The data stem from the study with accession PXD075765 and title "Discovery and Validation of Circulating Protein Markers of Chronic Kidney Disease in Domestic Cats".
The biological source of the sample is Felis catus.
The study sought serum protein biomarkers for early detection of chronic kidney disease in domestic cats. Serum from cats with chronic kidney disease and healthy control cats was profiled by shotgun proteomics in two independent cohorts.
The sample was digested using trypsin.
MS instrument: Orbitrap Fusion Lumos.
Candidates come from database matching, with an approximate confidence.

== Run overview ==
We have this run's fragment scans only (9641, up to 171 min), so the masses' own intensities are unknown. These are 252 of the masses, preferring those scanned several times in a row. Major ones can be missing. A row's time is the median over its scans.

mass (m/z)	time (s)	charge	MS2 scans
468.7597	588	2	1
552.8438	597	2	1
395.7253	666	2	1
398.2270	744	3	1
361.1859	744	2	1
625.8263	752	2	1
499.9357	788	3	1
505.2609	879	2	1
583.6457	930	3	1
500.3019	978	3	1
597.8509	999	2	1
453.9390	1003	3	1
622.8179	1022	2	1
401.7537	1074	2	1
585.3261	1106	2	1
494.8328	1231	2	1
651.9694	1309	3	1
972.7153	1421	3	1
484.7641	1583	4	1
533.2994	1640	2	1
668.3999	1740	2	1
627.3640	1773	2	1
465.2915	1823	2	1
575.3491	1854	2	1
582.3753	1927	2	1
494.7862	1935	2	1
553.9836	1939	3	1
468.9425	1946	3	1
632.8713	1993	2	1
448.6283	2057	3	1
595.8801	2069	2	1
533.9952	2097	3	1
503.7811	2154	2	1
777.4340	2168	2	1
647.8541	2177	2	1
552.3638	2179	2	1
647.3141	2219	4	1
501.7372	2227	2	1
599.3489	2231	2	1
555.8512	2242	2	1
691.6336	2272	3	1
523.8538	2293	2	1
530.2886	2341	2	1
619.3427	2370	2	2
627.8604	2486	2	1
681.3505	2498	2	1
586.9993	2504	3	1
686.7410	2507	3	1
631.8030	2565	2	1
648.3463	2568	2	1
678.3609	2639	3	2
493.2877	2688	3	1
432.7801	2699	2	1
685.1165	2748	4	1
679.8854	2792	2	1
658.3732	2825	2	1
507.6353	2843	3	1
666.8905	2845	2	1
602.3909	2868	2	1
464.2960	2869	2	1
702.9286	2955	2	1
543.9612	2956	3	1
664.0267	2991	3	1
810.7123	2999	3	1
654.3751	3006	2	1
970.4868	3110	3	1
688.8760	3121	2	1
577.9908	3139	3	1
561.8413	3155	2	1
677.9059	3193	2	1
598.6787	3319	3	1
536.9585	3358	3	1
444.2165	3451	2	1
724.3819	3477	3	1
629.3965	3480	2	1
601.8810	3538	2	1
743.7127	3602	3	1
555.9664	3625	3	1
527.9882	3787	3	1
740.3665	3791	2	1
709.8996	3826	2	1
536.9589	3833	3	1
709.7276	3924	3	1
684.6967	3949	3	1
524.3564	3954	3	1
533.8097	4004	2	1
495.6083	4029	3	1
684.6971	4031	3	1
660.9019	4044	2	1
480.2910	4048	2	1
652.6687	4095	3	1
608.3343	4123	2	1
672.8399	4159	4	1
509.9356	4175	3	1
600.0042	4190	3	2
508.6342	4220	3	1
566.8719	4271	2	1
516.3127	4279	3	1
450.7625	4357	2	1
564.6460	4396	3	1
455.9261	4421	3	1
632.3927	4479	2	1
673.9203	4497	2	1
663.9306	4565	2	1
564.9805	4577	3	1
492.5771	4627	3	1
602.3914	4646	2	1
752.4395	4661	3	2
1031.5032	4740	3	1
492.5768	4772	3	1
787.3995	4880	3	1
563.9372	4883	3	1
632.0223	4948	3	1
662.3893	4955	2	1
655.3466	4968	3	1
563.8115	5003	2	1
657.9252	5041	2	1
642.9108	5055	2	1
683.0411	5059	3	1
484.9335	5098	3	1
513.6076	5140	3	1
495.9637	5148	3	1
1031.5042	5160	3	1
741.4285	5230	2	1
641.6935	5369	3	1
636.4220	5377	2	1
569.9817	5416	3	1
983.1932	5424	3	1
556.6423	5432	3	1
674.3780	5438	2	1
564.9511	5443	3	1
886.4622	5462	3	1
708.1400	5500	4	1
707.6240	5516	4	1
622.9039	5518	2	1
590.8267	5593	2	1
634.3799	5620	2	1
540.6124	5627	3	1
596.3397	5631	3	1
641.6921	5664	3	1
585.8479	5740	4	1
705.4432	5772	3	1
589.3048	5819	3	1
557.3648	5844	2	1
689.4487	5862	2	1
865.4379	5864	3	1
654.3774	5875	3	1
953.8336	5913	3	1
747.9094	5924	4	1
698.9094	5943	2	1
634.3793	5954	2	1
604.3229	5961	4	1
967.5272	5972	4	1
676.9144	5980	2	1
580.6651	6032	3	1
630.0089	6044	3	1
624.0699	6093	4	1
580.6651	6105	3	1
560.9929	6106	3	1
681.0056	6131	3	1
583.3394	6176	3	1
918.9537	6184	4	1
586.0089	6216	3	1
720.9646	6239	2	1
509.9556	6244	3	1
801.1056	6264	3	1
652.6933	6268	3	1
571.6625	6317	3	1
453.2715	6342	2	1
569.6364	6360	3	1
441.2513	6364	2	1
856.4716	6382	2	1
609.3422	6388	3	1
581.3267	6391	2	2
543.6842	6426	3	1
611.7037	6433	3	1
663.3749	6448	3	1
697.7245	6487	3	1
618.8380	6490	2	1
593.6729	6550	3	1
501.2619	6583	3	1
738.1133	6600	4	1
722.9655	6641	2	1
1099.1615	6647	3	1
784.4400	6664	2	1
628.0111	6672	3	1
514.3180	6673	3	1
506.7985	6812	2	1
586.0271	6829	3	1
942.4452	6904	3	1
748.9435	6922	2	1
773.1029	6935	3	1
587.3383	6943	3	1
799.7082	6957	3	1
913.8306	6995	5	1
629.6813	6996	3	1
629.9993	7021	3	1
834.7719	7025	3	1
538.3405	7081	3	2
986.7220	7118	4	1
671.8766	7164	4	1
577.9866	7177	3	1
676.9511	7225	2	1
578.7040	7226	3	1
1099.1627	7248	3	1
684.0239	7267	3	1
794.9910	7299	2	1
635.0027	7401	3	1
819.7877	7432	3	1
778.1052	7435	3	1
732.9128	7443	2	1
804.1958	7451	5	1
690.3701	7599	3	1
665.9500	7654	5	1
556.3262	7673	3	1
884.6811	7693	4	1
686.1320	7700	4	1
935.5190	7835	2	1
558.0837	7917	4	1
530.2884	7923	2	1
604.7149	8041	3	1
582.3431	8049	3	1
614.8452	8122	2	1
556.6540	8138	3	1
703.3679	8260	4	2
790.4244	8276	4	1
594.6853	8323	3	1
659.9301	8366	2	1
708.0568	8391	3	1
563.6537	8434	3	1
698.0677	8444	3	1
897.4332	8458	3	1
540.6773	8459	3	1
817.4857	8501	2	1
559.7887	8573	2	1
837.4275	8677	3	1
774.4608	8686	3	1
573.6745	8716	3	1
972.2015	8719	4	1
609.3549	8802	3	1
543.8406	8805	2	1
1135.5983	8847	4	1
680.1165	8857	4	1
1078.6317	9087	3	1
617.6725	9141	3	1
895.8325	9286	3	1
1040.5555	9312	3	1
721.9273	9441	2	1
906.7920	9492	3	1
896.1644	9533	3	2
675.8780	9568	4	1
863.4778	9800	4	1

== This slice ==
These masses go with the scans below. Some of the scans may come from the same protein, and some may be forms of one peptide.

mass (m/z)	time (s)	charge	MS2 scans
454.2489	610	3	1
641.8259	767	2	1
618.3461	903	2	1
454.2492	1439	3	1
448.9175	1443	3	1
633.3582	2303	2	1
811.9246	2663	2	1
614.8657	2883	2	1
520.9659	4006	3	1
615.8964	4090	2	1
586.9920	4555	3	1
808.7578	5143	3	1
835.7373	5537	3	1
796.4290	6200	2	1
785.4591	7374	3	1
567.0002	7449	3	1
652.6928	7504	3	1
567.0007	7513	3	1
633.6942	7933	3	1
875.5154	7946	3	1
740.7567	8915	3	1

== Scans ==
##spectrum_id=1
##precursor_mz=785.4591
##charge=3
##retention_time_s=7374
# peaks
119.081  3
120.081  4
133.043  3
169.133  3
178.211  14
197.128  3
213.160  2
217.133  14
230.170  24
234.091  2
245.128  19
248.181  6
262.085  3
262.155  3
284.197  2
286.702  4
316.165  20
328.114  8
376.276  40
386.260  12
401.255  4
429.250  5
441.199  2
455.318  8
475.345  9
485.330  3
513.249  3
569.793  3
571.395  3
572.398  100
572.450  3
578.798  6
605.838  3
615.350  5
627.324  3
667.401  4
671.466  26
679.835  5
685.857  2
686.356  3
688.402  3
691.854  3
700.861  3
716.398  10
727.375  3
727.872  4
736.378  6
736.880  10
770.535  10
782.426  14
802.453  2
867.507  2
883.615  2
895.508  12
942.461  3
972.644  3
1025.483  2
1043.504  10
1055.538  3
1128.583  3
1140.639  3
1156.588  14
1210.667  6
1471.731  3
Proposed sequence: TC[Carbamidomethyl]PK[TMT6plex]PDDLPFAIVVPVK[TMT6plex]
Probability: 0.99
Next best: none
From: Beta-2-glycoprotein 1 (APOH, A0ABI7X0V5)
Assignments: 376.276 [y1], 475.345 [y2], 572.398 [y3], 286.702 [y3²⁺], 671.466 [y4], 770.535 [y5], 883.615 [y6], 262.085 [b2], 716.398 [b4], 1043.504 [b7], 1156.588 [b8], 578.798 [b8²⁺], 627.324 [b9²⁺], 700.861 [b10²⁺], 736.378 [b11²⁺], 513.249 [b7-H2O²⁺], 569.793 [b8-H2O²⁺], 691.854 [b10-H2O²⁺], 727.375 [b11-H2O²⁺], 234.091 [a2], 688.402 [a4], 169.133 [internal VP-CO], 197.128 [internal VP], 213.160 [internal IV], 217.133 [internal PF-CO], 245.128 [internal PF], 284.197 [internal AIV], 316.165 [internal PFA], 328.114 [internal PDD], 429.250 [internal LPFA], 441.199 [internal PDDL], 455.318 [internal PK[TMT6plex]], 615.350 [internal C[Carbamidomethyl]PK[TMT6plex]], 667.401 [internal PK[TMT6plex]PD], 782.426 [internal PK[TMT6plex]PDD], 895.508 [internal PK[TMT6plex]PDDL], 120.081 [immonium F], 133.043 [immonium C(cam)], 230.170 [whole tag], 727.872 [b11-H2O²⁺ 13C], 736.880 [b11²⁺ 13C]

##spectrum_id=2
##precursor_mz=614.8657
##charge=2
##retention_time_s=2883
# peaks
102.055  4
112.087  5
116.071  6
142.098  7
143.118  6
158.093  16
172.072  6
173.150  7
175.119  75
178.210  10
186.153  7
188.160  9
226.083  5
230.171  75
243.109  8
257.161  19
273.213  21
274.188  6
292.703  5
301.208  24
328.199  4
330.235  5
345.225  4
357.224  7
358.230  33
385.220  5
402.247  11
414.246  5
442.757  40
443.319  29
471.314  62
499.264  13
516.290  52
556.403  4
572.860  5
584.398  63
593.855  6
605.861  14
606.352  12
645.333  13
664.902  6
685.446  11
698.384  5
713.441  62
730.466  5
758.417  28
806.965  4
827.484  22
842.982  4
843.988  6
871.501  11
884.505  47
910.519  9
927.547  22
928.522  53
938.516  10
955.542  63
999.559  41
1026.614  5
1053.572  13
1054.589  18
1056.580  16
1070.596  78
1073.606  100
Proposed sequence: [TMT6plex]-AGILENGAVR
Probability: 0.99
Next best: none
From: Beta-2-glycoprotein 1 (APOH, A0ABI7X0V5)
Assignments: 175.119 [y1], 274.188 [y2], 345.225 [y3], 402.247 [y4], 516.290 [y5], 645.333 [y6], 758.417 [y7], 871.501 [y8], 928.522 [y9], 301.208 [b1], 358.230 [b2], 471.314 [b3], 584.398 [b4], 713.441 [b5], 827.484 [b6], 884.505 [b7], 955.542 [b8], 158.093 [y1-NH3], 257.161 [y2-NH3], 328.199 [y3-NH3], 385.220 [y4-NH3], 499.264 [y5-NH3], 910.519 [y9-H2O], 938.516 [b8-NH3], 273.213 [a1], 330.235 [a2], 443.319 [a3], 556.403 [a4], 685.446 [a5], 927.547 [a8], 605.861 [precursor-H2O²⁺], 606.352 [precursor-NH3²⁺], 172.072 [internal NG], 243.109 [internal NGA], 102.055 [immonium E], 112.087 [immonium R-NH3], 230.171 [whole tag]

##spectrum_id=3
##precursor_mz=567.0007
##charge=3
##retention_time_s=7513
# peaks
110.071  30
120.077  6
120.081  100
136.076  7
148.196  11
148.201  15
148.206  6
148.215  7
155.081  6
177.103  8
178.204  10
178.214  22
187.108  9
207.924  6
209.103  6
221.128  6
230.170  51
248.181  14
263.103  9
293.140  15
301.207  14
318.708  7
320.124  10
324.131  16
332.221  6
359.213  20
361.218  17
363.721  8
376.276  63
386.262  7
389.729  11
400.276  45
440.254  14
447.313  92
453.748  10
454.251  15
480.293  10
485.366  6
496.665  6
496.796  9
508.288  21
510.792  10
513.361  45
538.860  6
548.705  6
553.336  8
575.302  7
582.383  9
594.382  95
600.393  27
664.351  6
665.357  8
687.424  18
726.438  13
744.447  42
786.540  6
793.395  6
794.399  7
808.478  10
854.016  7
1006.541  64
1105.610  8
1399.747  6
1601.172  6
Proposed sequence: [TMT6plex]-AVISSGFDVFAK[TMT6plex]
Probability: 0.99
Next best: none
From: Complement C2 (C2, A0ABI7YSI3)
Assignments: 376.276 [y1], 447.313 [y2], 594.382 [y3], 808.478 [y5], 301.207 [b1], 400.276 [b2], 513.361 [b3], 600.393 [b4], 687.424 [b5], 744.447 [b6], 1006.541 [b8], 1105.610 [b9], 582.383 [b4-H2O], 726.438 [b6-H2O], 485.366 [a3], 263.103 [internal FD], 320.124 [internal GFD], 120.081 [immonium F], 230.170 [whole tag]

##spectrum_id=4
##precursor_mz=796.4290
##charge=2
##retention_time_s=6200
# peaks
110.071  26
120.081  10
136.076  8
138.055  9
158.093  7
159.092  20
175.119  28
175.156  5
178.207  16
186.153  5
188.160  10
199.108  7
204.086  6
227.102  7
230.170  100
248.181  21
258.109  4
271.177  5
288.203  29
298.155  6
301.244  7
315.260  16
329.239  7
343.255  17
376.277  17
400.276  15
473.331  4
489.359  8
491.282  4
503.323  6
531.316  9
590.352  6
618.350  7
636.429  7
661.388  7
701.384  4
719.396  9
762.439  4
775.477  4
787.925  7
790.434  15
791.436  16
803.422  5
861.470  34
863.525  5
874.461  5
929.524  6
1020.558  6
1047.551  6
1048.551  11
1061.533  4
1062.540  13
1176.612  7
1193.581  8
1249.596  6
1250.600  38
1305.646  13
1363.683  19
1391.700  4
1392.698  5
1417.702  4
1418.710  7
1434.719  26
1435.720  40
Proposed sequence: [TMT6plex]-LGMSTAAWQEIR
Probability: 0.99
Next best: none
From: Complement C2 (C2, A0ABI7YSI3)
Assignments: 175.119 [y1], 288.203 [y2], 1061.533 [y9], 1249.596 [y11], 343.255 [b1], 400.276 [b2], 531.316 [b3], 618.350 [b4], 719.396 [b5], 790.434 [b6], 861.470 [b7], 1047.551 [b8], 158.093 [y1-NH3], 271.177 [y2-NH3], 701.384 [b5-H2O], 315.260 [a1], 503.323 [a3], 590.352 [a4], 762.439 [a6], 159.092 [immonium W], 230.170 [whole tag]

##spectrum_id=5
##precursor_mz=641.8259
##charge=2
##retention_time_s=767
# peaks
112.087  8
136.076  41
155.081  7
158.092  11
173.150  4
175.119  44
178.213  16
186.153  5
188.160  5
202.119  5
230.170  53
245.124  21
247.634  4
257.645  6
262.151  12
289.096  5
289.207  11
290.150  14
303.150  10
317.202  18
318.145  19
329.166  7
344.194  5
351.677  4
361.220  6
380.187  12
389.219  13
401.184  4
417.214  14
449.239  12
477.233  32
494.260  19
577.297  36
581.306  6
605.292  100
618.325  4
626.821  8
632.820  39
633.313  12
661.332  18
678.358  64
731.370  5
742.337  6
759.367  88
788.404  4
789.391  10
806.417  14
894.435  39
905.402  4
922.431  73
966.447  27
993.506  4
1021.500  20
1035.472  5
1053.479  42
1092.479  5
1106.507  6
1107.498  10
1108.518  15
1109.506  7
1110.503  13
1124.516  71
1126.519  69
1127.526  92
Proposed sequence: [TMT6plex]-SC[Carbamidomethyl]QPGYVSR
Probability: 0.99
Next best: none
From: Beta-2-glycoprotein 1 (APOH, A0ABI7X0V5)
Assignments: 175.119 [y1], 262.151 [y2], 361.220 [y3], 581.306 [y5], 678.358 [y6], 806.417 [y7], 966.447 [y8], 317.202 [b1], 477.233 [b2], 605.292 [b3], 759.367 [b5], 922.431 [b6], 1021.500 [b7], 158.092 [y1-NH3], 245.124 [y2-NH3], 344.194 [y3-NH3], 661.332 [y6-NH3], 788.404 [y7-H2O], 789.391 [y7-NH3], 742.337 [b5-NH3], 905.402 [b6-NH3], 289.207 [a1], 449.239 [a2], 577.297 [a3], 731.370 [a5], 894.435 [a6], 993.506 [a7], 632.820 [precursor-H2O²⁺], 633.313 [precursor-NH3²⁺], 155.081 [internal PG], 289.096 [internal C[Carbamidomethyl]Q], 318.145 [internal PGY], 417.214 [internal PGYV], 112.087 [immonium R-NH3], 136.076 [immonium Y], 230.170 [whole tag]

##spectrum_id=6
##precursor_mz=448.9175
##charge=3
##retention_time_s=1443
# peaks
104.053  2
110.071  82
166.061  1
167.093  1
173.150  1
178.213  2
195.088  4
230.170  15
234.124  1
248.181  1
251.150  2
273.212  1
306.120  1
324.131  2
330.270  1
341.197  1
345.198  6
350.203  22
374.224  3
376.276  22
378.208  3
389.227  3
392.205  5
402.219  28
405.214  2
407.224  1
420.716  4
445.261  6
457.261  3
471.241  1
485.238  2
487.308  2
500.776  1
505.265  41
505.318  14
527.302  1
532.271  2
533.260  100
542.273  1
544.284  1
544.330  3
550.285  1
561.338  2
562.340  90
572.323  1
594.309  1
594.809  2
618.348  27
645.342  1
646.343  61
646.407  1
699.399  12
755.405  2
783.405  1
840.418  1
Proposed sequence: [TMT6plex]-DGMLHGEK[TMT6plex]
Probability: 0.99
Next best: none
From: Beta-2-glycoprotein 1 (APOH, A0ABI7X0V5)
Assignments: 376.276 [y1], 505.318 [y2], 562.340 [y3], 699.399 [y4], 350.203 [y4²⁺], 500.776 [y7²⁺], 345.198 [b1], 402.219 [b2], 533.260 [b3], 646.343 [b4], 783.405 [b5], 392.205 [b5²⁺], 840.418 [b6], 420.716 [b6²⁺], 485.238 [b7²⁺], 487.308 [y2-H2O], 544.330 [y3-H2O], 341.197 [y4-H2O²⁺], 374.224 [a2], 505.265 [a3], 618.348 [a4], 755.405 [a5], 167.093 [internal HG-CO], 195.088 [internal HG], 251.150 [internal LH], 306.120 [internal HGE-H2O], 324.131 [internal HGE], 104.053 [immonium M], 110.071 [immonium H], 230.170 [whole tag]

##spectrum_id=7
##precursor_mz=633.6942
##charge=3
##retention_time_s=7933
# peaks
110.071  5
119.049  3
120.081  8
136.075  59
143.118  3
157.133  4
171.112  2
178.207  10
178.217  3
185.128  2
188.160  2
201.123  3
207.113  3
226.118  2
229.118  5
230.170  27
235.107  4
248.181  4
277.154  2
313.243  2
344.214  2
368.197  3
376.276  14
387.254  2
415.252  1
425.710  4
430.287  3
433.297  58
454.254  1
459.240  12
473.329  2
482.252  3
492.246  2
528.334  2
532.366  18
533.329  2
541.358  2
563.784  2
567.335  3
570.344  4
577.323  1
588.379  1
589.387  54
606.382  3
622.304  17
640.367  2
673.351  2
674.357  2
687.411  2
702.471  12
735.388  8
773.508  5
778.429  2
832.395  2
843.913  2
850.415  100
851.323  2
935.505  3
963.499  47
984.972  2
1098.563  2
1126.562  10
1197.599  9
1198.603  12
Proposed sequence: [TMT6plex]-NDYLDIYAIGVGK[TMT6plex]
Probability: 0.99
Next best: none
From: Complement C2 (C2, A0ABI7YSI3)
Assignments: 376.276 [y1], 433.297 [y2], 532.366 [y3], 589.387 [y4], 702.471 [y5], 773.508 [y6], 387.254 [y6²⁺], 778.429 [y12²⁺], 344.214 [b1], 459.240 [b2], 622.304 [b3], 735.388 [b4], 850.415 [b5], 963.499 [b6], 1126.562 [b7], 1197.599 [b8], 935.505 [a6], 1098.563 [a7], 143.118 [internal IG-CO], 157.133 [internal AI-CO], 171.112 [internal IG], 185.128 [internal AI], 201.123 [internal LD-CO], 207.113 [internal YA-CO], 229.118 [internal LD], 235.107 [internal YA], 277.154 [internal YL], 136.075 [immonium Y], 230.170 [whole tag], 1198.603 [b8 13C]

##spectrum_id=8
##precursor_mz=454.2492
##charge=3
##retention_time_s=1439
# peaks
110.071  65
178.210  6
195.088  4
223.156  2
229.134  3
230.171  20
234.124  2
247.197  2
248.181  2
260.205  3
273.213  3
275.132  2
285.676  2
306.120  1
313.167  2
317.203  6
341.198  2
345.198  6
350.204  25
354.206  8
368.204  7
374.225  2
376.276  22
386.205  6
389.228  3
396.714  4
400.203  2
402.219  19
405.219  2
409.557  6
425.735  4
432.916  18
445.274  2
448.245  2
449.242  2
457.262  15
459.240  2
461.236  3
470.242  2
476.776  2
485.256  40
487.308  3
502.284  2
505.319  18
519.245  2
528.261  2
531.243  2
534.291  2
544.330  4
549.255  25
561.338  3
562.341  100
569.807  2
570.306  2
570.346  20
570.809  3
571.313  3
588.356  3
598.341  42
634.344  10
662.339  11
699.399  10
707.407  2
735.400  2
Against scan 6, the neutral mass is about 16.00 Da heavier. The peaks in common include that scan's b1, b2, y1, y2, y3, y4 and y4²⁺. Moved by the same mass, divided by the ion's charge: scan 6's b3 to 549.255, b4 to 662.339, b5²⁺ to 400.203.
Proposed sequence: [TMT6plex]-DGM[Oxidation]LHGEK[TMT6plex]
Probability: 0.99
Next best: none
From: Beta-2-glycoprotein 1 (APOH, A0ABI7X0V5)
Assignments: 376.276 [y1], 505.319 [y2], 562.341 [y3], 699.399 [y4], 350.204 [y4²⁺], 345.198 [b1], 402.219 [b2], 549.255 [b3], 662.339 [b4], 400.203 [b5²⁺], 487.308 [y2-H2O], 544.330 [y3-H2O], 341.198 [y4-H2O²⁺], 485.256 [b3-CH4SO], 531.243 [b3-H2O], 598.341 [b4-CH4SO], 735.400 [b5-CH4SO], 317.203 [a1], 374.225 [a2], 634.344 [a4], 432.916 [precursor-CH4SO³⁺], 448.245 [precursor-H2O³⁺], 195.088 [internal HG], 110.071 [immonium H], 230.171 [whole tag]

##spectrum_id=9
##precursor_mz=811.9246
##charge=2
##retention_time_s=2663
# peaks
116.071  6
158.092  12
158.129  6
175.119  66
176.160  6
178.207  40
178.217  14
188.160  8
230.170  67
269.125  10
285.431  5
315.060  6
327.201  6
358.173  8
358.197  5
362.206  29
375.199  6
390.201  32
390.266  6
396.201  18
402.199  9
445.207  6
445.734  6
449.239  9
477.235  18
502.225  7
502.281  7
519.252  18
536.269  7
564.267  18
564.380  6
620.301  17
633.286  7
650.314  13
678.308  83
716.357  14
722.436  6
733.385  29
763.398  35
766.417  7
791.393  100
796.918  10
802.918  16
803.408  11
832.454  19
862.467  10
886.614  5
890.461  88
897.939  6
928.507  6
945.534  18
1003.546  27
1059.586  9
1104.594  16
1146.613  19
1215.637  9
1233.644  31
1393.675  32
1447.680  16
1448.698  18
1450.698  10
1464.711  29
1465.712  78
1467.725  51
Proposed sequence: [TMT6plex]-C[Carbamidomethyl]SSNLVLTGSAER
Probability: 0.99
Next best: none
From: Complement C2 (C2, A0ABI7YSI3)
Assignments: 175.119 [y1], 375.199 [y3], 519.252 [y5], 620.301 [y6], 733.385 [y7], 832.454 [y8], 945.534 [y9], 1059.586 [y10], 1146.613 [y11], 1233.644 [y12], 390.201 [b1], 477.235 [b2], 564.267 [b3], 678.308 [b4], 791.393 [b5], 890.461 [b6], 1003.546 [b7], 1104.594 [b8], 158.092 [y1-NH3], 358.173 [y3-NH3], 445.207 [y4-NH3], 502.225 [y5-NH3], 716.357 [y7-NH3], 928.507 [y9-NH3], 1215.637 [y12-H2O], 362.206 [a1], 449.239 [a2], 536.269 [a3], 650.314 [a4], 763.398 [a5], 862.467 [a6], 802.918 [precursor-H2O²⁺], 803.408 [precursor-NH3²⁺], 327.201 [internal NLV], 402.199 [internal SSNL], 230.170 [whole tag]

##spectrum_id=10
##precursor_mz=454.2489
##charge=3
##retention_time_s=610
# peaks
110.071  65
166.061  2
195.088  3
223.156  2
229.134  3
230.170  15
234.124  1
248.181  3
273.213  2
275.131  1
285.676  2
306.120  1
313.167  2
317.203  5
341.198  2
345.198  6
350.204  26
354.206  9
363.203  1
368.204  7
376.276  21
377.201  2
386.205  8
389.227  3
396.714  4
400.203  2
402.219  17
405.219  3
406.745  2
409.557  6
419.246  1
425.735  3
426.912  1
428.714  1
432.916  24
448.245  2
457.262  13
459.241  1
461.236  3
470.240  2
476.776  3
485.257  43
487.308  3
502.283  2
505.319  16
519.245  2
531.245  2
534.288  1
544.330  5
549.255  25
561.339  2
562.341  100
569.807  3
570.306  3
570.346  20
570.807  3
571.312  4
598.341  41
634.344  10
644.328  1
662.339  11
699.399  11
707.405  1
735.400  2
The same precursor as scan 8, but 14 min earlier. Recurring here: scan 8's b3, b4, b5²⁺, y1, y2, y3, y4 and y4²⁺.
Proposed sequence: [TMT6plex]-DGM[Oxidation]LHGEK[TMT6plex]
Probability: 0.99
Next best: none
From: Beta-2-glycoprotein 1 (APOH, A0ABI7X0V5)
Assignments: 376.276 [y1], 505.319 [y2], 562.341 [y3], 699.399 [y4], 350.204 [y4²⁺], 406.745 [y5²⁺], 345.198 [b1], 402.219 [b2], 549.255 [b3], 662.339 [b4], 400.203 [b5²⁺], 428.714 [b6²⁺], 487.308 [y2-H2O], 544.330 [y3-H2O], 341.198 [y4-H2O²⁺], 485.257 [b3-CH4SO], 531.245 [b3-H2O], 598.341 [b4-CH4SO], 644.328 [b4-H2O], 735.400 [b5-CH4SO], 317.203 [a1], 634.344 [a4], 432.916 [precursor-CH4SO³⁺], 448.245 [precursor-H2O³⁺], 195.088 [internal HG], 110.071 [immonium H], 230.170 [whole tag]

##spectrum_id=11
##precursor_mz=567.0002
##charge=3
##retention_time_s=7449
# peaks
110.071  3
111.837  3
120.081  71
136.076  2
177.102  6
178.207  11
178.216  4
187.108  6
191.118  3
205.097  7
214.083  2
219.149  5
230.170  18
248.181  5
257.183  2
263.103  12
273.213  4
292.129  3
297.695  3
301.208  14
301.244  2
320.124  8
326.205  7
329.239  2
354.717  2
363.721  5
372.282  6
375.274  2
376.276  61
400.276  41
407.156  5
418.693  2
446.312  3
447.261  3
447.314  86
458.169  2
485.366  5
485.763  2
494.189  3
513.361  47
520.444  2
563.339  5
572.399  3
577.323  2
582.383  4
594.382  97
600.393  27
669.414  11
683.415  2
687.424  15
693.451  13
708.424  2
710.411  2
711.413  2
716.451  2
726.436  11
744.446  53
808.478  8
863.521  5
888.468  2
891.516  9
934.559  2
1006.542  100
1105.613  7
Same precursor as scan 3. The peaks in common include that scan's b5, b6, b8, b9, y1, y2, y3 and y5.
Proposed sequence: [TMT6plex]-AVISSGFDVFAK[TMT6plex]
Probability: 0.99
Next best: none
From: Complement C2 (C2, A0ABI7YSI3)
Assignments: 376.276 [y1], 447.314 [y2], 594.382 [y3], 297.695 [y3²⁺], 693.451 [y4], 808.478 [y5], 301.208 [b1], 400.276 [b2], 513.361 [b3], 600.393 [b4], 687.424 [b5], 744.446 [b6], 891.516 [b7], 1006.542 [b8], 1105.613 [b9], 582.383 [b4-H2O], 669.414 [b5-H2O], 726.436 [b6-H2O], 273.213 [a1], 372.282 [a2], 485.366 [a3], 572.399 [a4], 716.451 [a6], 863.521 [a7], 177.102 [internal GF-CO], 205.097 [internal GF], 263.103 [internal FD], 292.129 [internal SGF], 320.124 [internal GFD], 407.156 [internal SGFD], 120.081 [immonium F], 230.170 [whole tag]

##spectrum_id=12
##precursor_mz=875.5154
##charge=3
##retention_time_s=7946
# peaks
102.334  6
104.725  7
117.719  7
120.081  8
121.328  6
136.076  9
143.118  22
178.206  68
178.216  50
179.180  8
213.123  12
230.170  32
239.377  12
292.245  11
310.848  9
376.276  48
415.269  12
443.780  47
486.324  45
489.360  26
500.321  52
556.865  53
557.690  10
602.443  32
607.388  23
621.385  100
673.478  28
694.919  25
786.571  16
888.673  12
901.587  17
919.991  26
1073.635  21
Proposed sequence: [TMT6plex]-K[TMT6plex]NQGILEFYGDDIALLK[TMT6plex]
Probability: 0.99
Next best: none
From: Complement C2 (C2, A0ABI7YSI3)
Assignments: 376.276 [y1], 489.360 [y2], 602.443 [y3], 673.478 [y4], 786.571 [y5], 901.587 [y6], 1073.635 [y8], 415.269 [b3²⁺], 443.780 [b4²⁺], 500.321 [b5²⁺], 556.865 [b6²⁺], 621.385 [b7²⁺], 694.919 [b8²⁺], 919.991 [b12²⁺], 120.081 [immonium F], 136.076 [immonium Y], 230.170 [whole tag]

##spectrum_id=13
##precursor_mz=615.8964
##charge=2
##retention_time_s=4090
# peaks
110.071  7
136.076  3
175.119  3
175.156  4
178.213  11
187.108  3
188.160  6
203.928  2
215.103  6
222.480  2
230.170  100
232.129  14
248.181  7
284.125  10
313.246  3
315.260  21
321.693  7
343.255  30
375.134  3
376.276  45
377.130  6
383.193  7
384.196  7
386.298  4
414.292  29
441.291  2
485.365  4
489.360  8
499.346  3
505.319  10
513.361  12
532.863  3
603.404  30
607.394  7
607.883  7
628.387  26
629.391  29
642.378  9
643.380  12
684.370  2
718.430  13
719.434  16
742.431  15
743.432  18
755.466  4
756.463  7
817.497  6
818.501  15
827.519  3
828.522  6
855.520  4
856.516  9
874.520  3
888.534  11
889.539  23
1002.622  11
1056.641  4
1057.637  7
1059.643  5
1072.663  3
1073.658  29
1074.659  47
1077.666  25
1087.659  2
Proposed sequence: [TMT6plex]-LAVDNIK[TMT6plex]
Probability: 0.99
Next best: none
From: Complement C2 (C2, A0ABI7YSI3)
Assignments: 376.276 [y1], 489.360 [y2], 603.404 [y3], 718.430 [y4], 817.497 [y5], 888.534 [y6], 343.255 [b1], 414.292 [b2], 513.361 [b3], 628.387 [b4], 742.431 [b5], 855.520 [b6], 315.260 [a1], 386.298 [a2], 485.365 [a3], 827.519 [a6], 230.170 [whole tag]

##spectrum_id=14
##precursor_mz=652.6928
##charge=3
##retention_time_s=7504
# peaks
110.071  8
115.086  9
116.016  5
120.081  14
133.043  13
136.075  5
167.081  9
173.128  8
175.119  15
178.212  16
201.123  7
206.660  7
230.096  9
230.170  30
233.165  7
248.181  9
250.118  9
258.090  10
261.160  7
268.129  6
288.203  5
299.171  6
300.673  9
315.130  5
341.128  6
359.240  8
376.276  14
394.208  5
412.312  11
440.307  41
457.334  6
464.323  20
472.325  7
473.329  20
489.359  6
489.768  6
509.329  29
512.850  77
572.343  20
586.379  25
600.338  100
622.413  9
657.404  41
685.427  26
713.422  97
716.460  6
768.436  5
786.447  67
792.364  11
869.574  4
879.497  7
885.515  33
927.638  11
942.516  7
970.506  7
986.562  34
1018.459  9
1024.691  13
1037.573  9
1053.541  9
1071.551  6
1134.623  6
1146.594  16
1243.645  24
Proposed sequence: [TMT6plex]-PIC[Carbamidomethyl]LPC[Carbamidomethyl]TVEANLALR
Probability: 0.99
Next best: none
From: Complement C2 (C2, A0ABI7YSI3)
Assignments: 175.119 [y1], 288.203 [y2], 359.240 [y3], 472.325 [y4], 657.404 [y6], 786.447 [y7], 885.515 [y8], 986.562 [y9], 1146.594 [y10], 1243.645 [y11], 440.307 [b2], 600.338 [b3], 713.422 [b4], 970.506 [b6], 1071.551 [b7], 768.436 [y7-H2O], 1053.541 [b7-H2O], 412.312 [a2], 572.343 [a3], 685.427 [a4], 942.516 [a6], 173.128 [internal TV-CO], 201.123 [internal TV], 230.096 [internal PC[Carbamidomethyl]-CO], 258.090 [internal PC[Carbamidomethyl]], 299.171 [internal ANL], 315.130 [internal EAN], 133.043 [immonium C(cam)], 230.170 [whole tag]

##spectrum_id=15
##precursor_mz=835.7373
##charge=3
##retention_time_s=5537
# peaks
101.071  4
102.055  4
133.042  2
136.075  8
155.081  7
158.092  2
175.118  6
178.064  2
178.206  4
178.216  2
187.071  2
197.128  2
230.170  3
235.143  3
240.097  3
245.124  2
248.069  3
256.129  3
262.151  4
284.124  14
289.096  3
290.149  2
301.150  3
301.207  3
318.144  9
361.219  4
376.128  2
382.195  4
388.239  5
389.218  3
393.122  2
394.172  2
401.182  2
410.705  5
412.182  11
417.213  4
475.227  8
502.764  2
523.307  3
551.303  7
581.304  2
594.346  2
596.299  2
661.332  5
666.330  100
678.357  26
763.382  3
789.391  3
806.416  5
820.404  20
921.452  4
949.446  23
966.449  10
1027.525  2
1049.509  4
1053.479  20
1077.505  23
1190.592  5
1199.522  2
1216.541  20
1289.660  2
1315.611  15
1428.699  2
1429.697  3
Against scan 5, this peptide measures about 1222.55 Da heavier. The peaks in common include that scan's y1, y2, y3, y5, y6, y7 and y8.
Proposed sequence: [TMT6plex]-ASYDPGEQIVYSC[Carbamidomethyl]QPGYVSR
Probability: 0.99
Next best: none
From: Beta-2-glycoprotein 1 (APOH, A0ABI7X0V5)
Assignments: 175.118 [y1], 262.151 [y2], 361.219 [y3], 581.304 [y5], 678.357 [y6], 806.416 [y7], 966.449 [y8], 1053.479 [y9], 1216.541 [y10], 1315.611 [y11], 1428.699 [y12], 301.207 [b1], 388.239 [b2], 551.303 [b3], 666.330 [b4], 763.382 [b5], 820.404 [b6], 949.446 [b7], 1077.505 [b8], 1190.592 [b9], 1289.660 [b10], 158.092 [y1-NH3], 245.124 [y2-NH3], 661.332 [y6-NH3], 789.391 [y7-NH3], 1199.522 [y10-NH3], 523.307 [a3], 921.452 [a7], 1049.509 [a8], 155.081 [internal PG], 187.071 [internal GE], 248.069 [internal SC[Carbamidomethyl]], 284.124 [internal PGE], 289.096 [internal C[Carbamidomethyl]Q], 318.144 [internal PGY], 376.128 [internal SC[Carbamidomethyl]Q], 412.182 [internal PGEQ], 417.213 [internal PGYV], 101.071 [immonium Q], 102.055 [immonium E], 133.042 [immonium C(cam)], 136.075 [immonium Y], 230.170 [whole tag], 1429.697 [y12 13C]

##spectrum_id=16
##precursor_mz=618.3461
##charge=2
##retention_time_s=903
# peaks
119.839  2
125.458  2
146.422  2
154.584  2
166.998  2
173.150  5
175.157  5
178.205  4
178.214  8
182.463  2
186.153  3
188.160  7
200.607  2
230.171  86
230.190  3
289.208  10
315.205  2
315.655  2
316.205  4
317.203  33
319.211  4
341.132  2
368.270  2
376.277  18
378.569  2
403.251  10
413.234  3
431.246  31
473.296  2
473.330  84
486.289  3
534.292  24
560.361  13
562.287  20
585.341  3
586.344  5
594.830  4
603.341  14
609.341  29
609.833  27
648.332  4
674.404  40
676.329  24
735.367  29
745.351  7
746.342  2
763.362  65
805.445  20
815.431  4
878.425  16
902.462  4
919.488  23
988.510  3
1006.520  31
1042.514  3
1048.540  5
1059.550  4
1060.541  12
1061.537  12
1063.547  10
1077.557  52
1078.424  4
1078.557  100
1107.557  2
Proposed sequence: [TMT6plex]-SNMGGSPK[TMT6plex]
Probability: 0.99
Next best: none
From: Complement C2 (C2, A0ABI7YSI3)
Assignments: 376.277 [y1], 473.330 [y2], 560.361 [y3], 674.404 [y5], 805.445 [y6], 919.488 [y7], 317.203 [b1], 431.246 [b2], 562.287 [b3], 676.329 [b5], 763.362 [b6], 902.462 [y7-NH3], 413.234 [b2-H2O], 745.351 [b6-H2O], 746.342 [b6-NH3], 289.208 [a1], 403.251 [a2], 534.292 [a3], 648.332 [a5], 735.367 [a6], 609.341 [precursor-H2O²⁺], 609.833 [precursor-NH3²⁺], 230.171 [whole tag]

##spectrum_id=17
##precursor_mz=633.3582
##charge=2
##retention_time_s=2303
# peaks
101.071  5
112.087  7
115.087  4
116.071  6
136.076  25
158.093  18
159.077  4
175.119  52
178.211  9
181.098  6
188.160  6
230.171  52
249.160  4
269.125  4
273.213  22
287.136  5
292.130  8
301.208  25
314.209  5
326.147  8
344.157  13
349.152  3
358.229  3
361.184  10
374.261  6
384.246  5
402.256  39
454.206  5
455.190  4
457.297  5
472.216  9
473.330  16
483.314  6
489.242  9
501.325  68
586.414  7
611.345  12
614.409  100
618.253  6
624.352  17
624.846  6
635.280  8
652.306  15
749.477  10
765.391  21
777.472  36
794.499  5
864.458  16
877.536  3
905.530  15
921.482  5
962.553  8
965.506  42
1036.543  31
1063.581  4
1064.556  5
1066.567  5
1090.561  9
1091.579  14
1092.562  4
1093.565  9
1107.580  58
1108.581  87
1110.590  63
Proposed sequence: [TMT6plex]-ATVLYQGER
Probability: 0.99
Next best: none
From: Beta-2-glycoprotein 1 (APOH, A0ABI7X0V5)
Assignments: 175.119 [y1], 361.184 [y3], 489.242 [y4], 652.306 [y5], 765.391 [y6], 864.458 [y7], 965.506 [y8], 301.208 [b1], 402.256 [b2], 501.325 [b3], 614.409 [b4], 777.472 [b5], 905.530 [b6], 962.553 [b7], 158.093 [y1-NH3], 287.136 [y2-NH3], 344.157 [y3-NH3], 472.216 [y4-NH3], 635.280 [y5-NH3], 384.246 [b2-H2O], 483.314 [b3-H2O], 273.213 [a1], 374.261 [a2], 473.330 [a3], 586.414 [a4], 749.477 [a5], 877.536 [a6], 624.352 [precursor-H2O²⁺], 624.846 [precursor-NH3²⁺], 292.130 [internal YQ], 314.209 [internal TVL], 349.152 [internal YQG], 101.071 [immonium Q], 112.087 [immonium R-NH3], 136.076 [immonium Y], 230.171 [whole tag]

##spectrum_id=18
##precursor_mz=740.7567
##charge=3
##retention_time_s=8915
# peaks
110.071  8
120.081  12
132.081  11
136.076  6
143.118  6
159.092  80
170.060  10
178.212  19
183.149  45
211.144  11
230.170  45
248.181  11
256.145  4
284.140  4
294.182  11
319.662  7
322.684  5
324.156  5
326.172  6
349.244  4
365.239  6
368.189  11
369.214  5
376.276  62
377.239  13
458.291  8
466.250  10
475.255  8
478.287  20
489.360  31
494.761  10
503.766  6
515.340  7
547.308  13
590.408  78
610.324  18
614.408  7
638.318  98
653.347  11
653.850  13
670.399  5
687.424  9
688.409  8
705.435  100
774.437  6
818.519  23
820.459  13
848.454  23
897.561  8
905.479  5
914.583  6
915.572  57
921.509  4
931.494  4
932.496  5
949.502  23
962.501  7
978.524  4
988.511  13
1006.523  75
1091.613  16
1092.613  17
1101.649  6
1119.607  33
Proposed sequence: [TMT6plex]-FTC[Carbamidomethyl]PLTGIWPIN[Deamidated]TLK[TMT6plex]
Probability: 0.99
Next best: none
From: Beta-2-glycoprotein 1 (APOH, A0ABI7X0V5)
Assignments: 376.276 [y1], 489.360 [y2], 590.408 [y3], 705.435 [y4], 818.519 [y5], 915.572 [y6], 458.291 [y6²⁺], 1101.649 [y7], 377.239 [b1], 478.287 [b2], 638.318 [b3], 848.454 [b5], 949.502 [b6], 1006.523 [b7], 1119.607 [b8], 687.424 [y4-H2O], 688.409 [y4-NH3], 897.561 [y6-H2O], 931.494 [b6-H2O], 988.511 [b7-H2O], 349.244 [a1], 610.324 [a3], 820.459 [a5], 921.509 [a6], 978.524 [a7], 1091.613 [a8], 183.149 [internal PL-CO], 211.144 [internal PL], 256.145 [internal WP-CO], 284.140 [internal WP], 326.172 [internal PIN[Deamidated]], 369.214 [internal PLTG], 120.081 [immonium F], 159.092 [immonium W], 230.170 [whole tag], 932.496 [b6-H2O 13C], 1092.613 [a8 13C]

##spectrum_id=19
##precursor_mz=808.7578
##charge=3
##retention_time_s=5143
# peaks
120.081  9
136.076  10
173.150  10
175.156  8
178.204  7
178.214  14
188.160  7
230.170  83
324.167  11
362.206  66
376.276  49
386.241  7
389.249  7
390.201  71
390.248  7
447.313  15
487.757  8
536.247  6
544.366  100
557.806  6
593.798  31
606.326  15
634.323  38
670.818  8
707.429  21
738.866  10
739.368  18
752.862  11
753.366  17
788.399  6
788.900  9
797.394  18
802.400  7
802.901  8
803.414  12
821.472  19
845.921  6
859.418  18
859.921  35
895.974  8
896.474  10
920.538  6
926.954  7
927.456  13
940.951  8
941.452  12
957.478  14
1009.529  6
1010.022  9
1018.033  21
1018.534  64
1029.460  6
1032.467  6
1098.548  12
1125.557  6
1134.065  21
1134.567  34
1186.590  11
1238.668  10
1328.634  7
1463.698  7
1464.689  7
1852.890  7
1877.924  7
Proposed sequence: [TMT6plex]-C[Carbamidomethyl]PFPSRPDNGFVNYPAK[TMT6plex]
Probability: 0.99
Next best: none
From: Beta-2-glycoprotein 1 (APOH, A0ABI7X0V5)
Assignments: 376.276 [y1], 447.313 [y2], 544.366 [y3], 707.429 [y4], 821.472 [y5], 920.538 [y6], 1238.668 [y9], 895.974 [y14²⁺], 1018.033 [y16²⁺], 390.201 [b1], 634.323 [b3], 487.757 [b6²⁺], 1186.590 [b8], 593.798 [b8²⁺], 752.862 [b11²⁺], 802.400 [b12²⁺], 859.418 [b13²⁺], 940.951 [b14²⁺], 1009.529 [y16-NH3²⁺], 957.478 [b6-NH3], 670.818 [b10-NH3²⁺], 362.206 [a1], 606.326 [a3], 120.081 [immonium F], 136.076 [immonium Y], 230.170 [whole tag], 753.366 [b11²⁺ 13C], 802.901 [b12²⁺ 13C], 859.921 [b13²⁺ 13C], 896.474 [y14²⁺ 13C], 941.452 [b14²⁺ 13C], 1010.022 [y16-NH3²⁺ 13C]

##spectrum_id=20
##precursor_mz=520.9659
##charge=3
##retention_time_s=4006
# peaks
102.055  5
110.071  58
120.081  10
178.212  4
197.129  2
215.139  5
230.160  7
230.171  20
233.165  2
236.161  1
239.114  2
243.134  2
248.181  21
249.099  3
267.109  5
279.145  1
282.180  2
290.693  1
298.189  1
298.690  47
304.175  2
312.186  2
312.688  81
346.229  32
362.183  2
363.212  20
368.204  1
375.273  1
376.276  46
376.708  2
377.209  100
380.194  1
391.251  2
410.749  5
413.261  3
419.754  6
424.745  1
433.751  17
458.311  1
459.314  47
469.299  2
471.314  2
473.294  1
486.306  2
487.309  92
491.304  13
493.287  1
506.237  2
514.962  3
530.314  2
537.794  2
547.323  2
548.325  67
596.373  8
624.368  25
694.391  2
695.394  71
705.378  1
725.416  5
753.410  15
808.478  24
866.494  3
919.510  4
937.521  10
Proposed sequence: no reliable match

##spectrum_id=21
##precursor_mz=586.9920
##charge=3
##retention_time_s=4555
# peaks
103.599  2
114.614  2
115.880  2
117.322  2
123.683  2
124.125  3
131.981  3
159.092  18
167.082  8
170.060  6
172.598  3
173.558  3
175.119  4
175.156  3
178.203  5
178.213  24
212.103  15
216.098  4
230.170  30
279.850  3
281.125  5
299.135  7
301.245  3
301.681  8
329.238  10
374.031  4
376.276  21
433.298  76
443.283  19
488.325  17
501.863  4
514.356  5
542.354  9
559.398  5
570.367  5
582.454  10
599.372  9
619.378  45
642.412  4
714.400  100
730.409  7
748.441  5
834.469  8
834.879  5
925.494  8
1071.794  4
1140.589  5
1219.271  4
Proposed sequence: [TMT6plex]-VNVGDPNSQWGK[TMT6plex]
Probability: 0.99
Next best: none
From: Complement C2 (C2, A0ABI7YSI3)
Assignments: 376.276 [y1], 433.298 [y2], 619.378 [y3], 834.469 [y5], 329.238 [b1], 443.283 [b2], 542.354 [b3], 599.372 [b4], 714.400 [b5], 925.494 [b7], 1140.589 [b9], 301.681 [y3-NH3²⁺], 730.409 [y4-NH3], 301.245 [a1], 514.356 [a3], 212.103 [internal PN], 216.098 [internal SQ], 281.125 [internal PNS-H2O], 299.135 [internal PNS], 159.092 [immonium W], 230.170 [whole tag]

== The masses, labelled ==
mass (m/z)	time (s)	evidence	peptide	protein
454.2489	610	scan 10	[TMT6plex]-DGM[Oxidation]LHGEK[TMT6plex]	APOH
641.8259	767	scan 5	[TMT6plex]-SC[Carbamidomethyl]QPGYVSR	APOH
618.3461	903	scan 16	[TMT6plex]-SNMGGSPK[TMT6plex]	Complement C2 (A0ABI7YSI3)
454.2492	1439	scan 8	[TMT6plex]-DGM[Oxidation]LHGEK[TMT6plex]	APOH
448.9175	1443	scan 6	[TMT6plex]-DGMLHGEK[TMT6plex]	APOH
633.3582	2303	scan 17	[TMT6plex]-ATVLYQGER	APOH
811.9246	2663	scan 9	[TMT6plex]-C[Carbamidomethyl]SSNLVLTGSAER	Complement C2 (A0ABI7YSI3)
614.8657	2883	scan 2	[TMT6plex]-AGILENGAVR	APOH
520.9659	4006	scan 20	unassigned	-
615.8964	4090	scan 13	[TMT6plex]-LAVDNIK[TMT6plex]	Complement C2 (A0ABI7YSI3)
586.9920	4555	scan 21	[TMT6plex]-VNVGDPNSQWGK[TMT6plex]	Complement C2 (A0ABI7YSI3)
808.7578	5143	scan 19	[TMT6plex]-C[Carbamidomethyl]PFPSRPDNGFVNYPAK[TMT6plex]	APOH
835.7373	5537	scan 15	[TMT6plex]-ASYDPGEQIVYSC[Carbamidomethyl]QPGYVSR	APOH
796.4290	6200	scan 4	[TMT6plex]-LGMSTAAWQEIR	Complement C2 (A0ABI7YSI3)
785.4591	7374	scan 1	TC[Carbamidomethyl]PK[TMT6plex]PDDLPFAIVVPVK[TMT6plex]	APOH
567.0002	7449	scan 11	[TMT6plex]-AVISSGFDVFAK[TMT6plex]	Complement C2 (A0ABI7YSI3)
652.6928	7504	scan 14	[TMT6plex]-PIC[Carbamidomethyl]LPC[Carbamidomethyl]TVEANLALR	Complement C2 (A0ABI7YSI3)
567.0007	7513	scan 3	[TMT6plex]-AVISSGFDVFAK[TMT6plex]	Complement C2 (A0ABI7YSI3)
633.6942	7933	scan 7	[TMT6plex]-NDYLDIYAIGVGK[TMT6plex]	Complement C2 (A0ABI7YSI3)
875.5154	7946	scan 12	[TMT6plex]-K[TMT6plex]NQGILEFYGDDIALLK[TMT6plex]	Complement C2 (A0ABI7YSI3)
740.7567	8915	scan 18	[TMT6plex]-FTC[Carbamidomethyl]PLTGIWPIN[Deamidated]TLK[TMT6plex]	APOH

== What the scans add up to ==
- Scans 1, 2, 5, 6, 8, 10, 15, 17, 18 and 19: 8 peptides of Beta-2-glycoprotein 1 (APOH, A0ABI7X0V5). These scans cover residues 22-58, 64-78, 87-96, 205-221, 271-279 and 288-295 of its 382 residues.
- Scans 3, 4, 7, 9, 11, 12, 13, 14, 16 and 21: 9 peptides of Complement C2 (C2, A0ABI7YSI3). These scans cover residues 390-402, 570-581, 592-606, 616-628, 733-744, 751-779 and 792-806 of its 964 residues.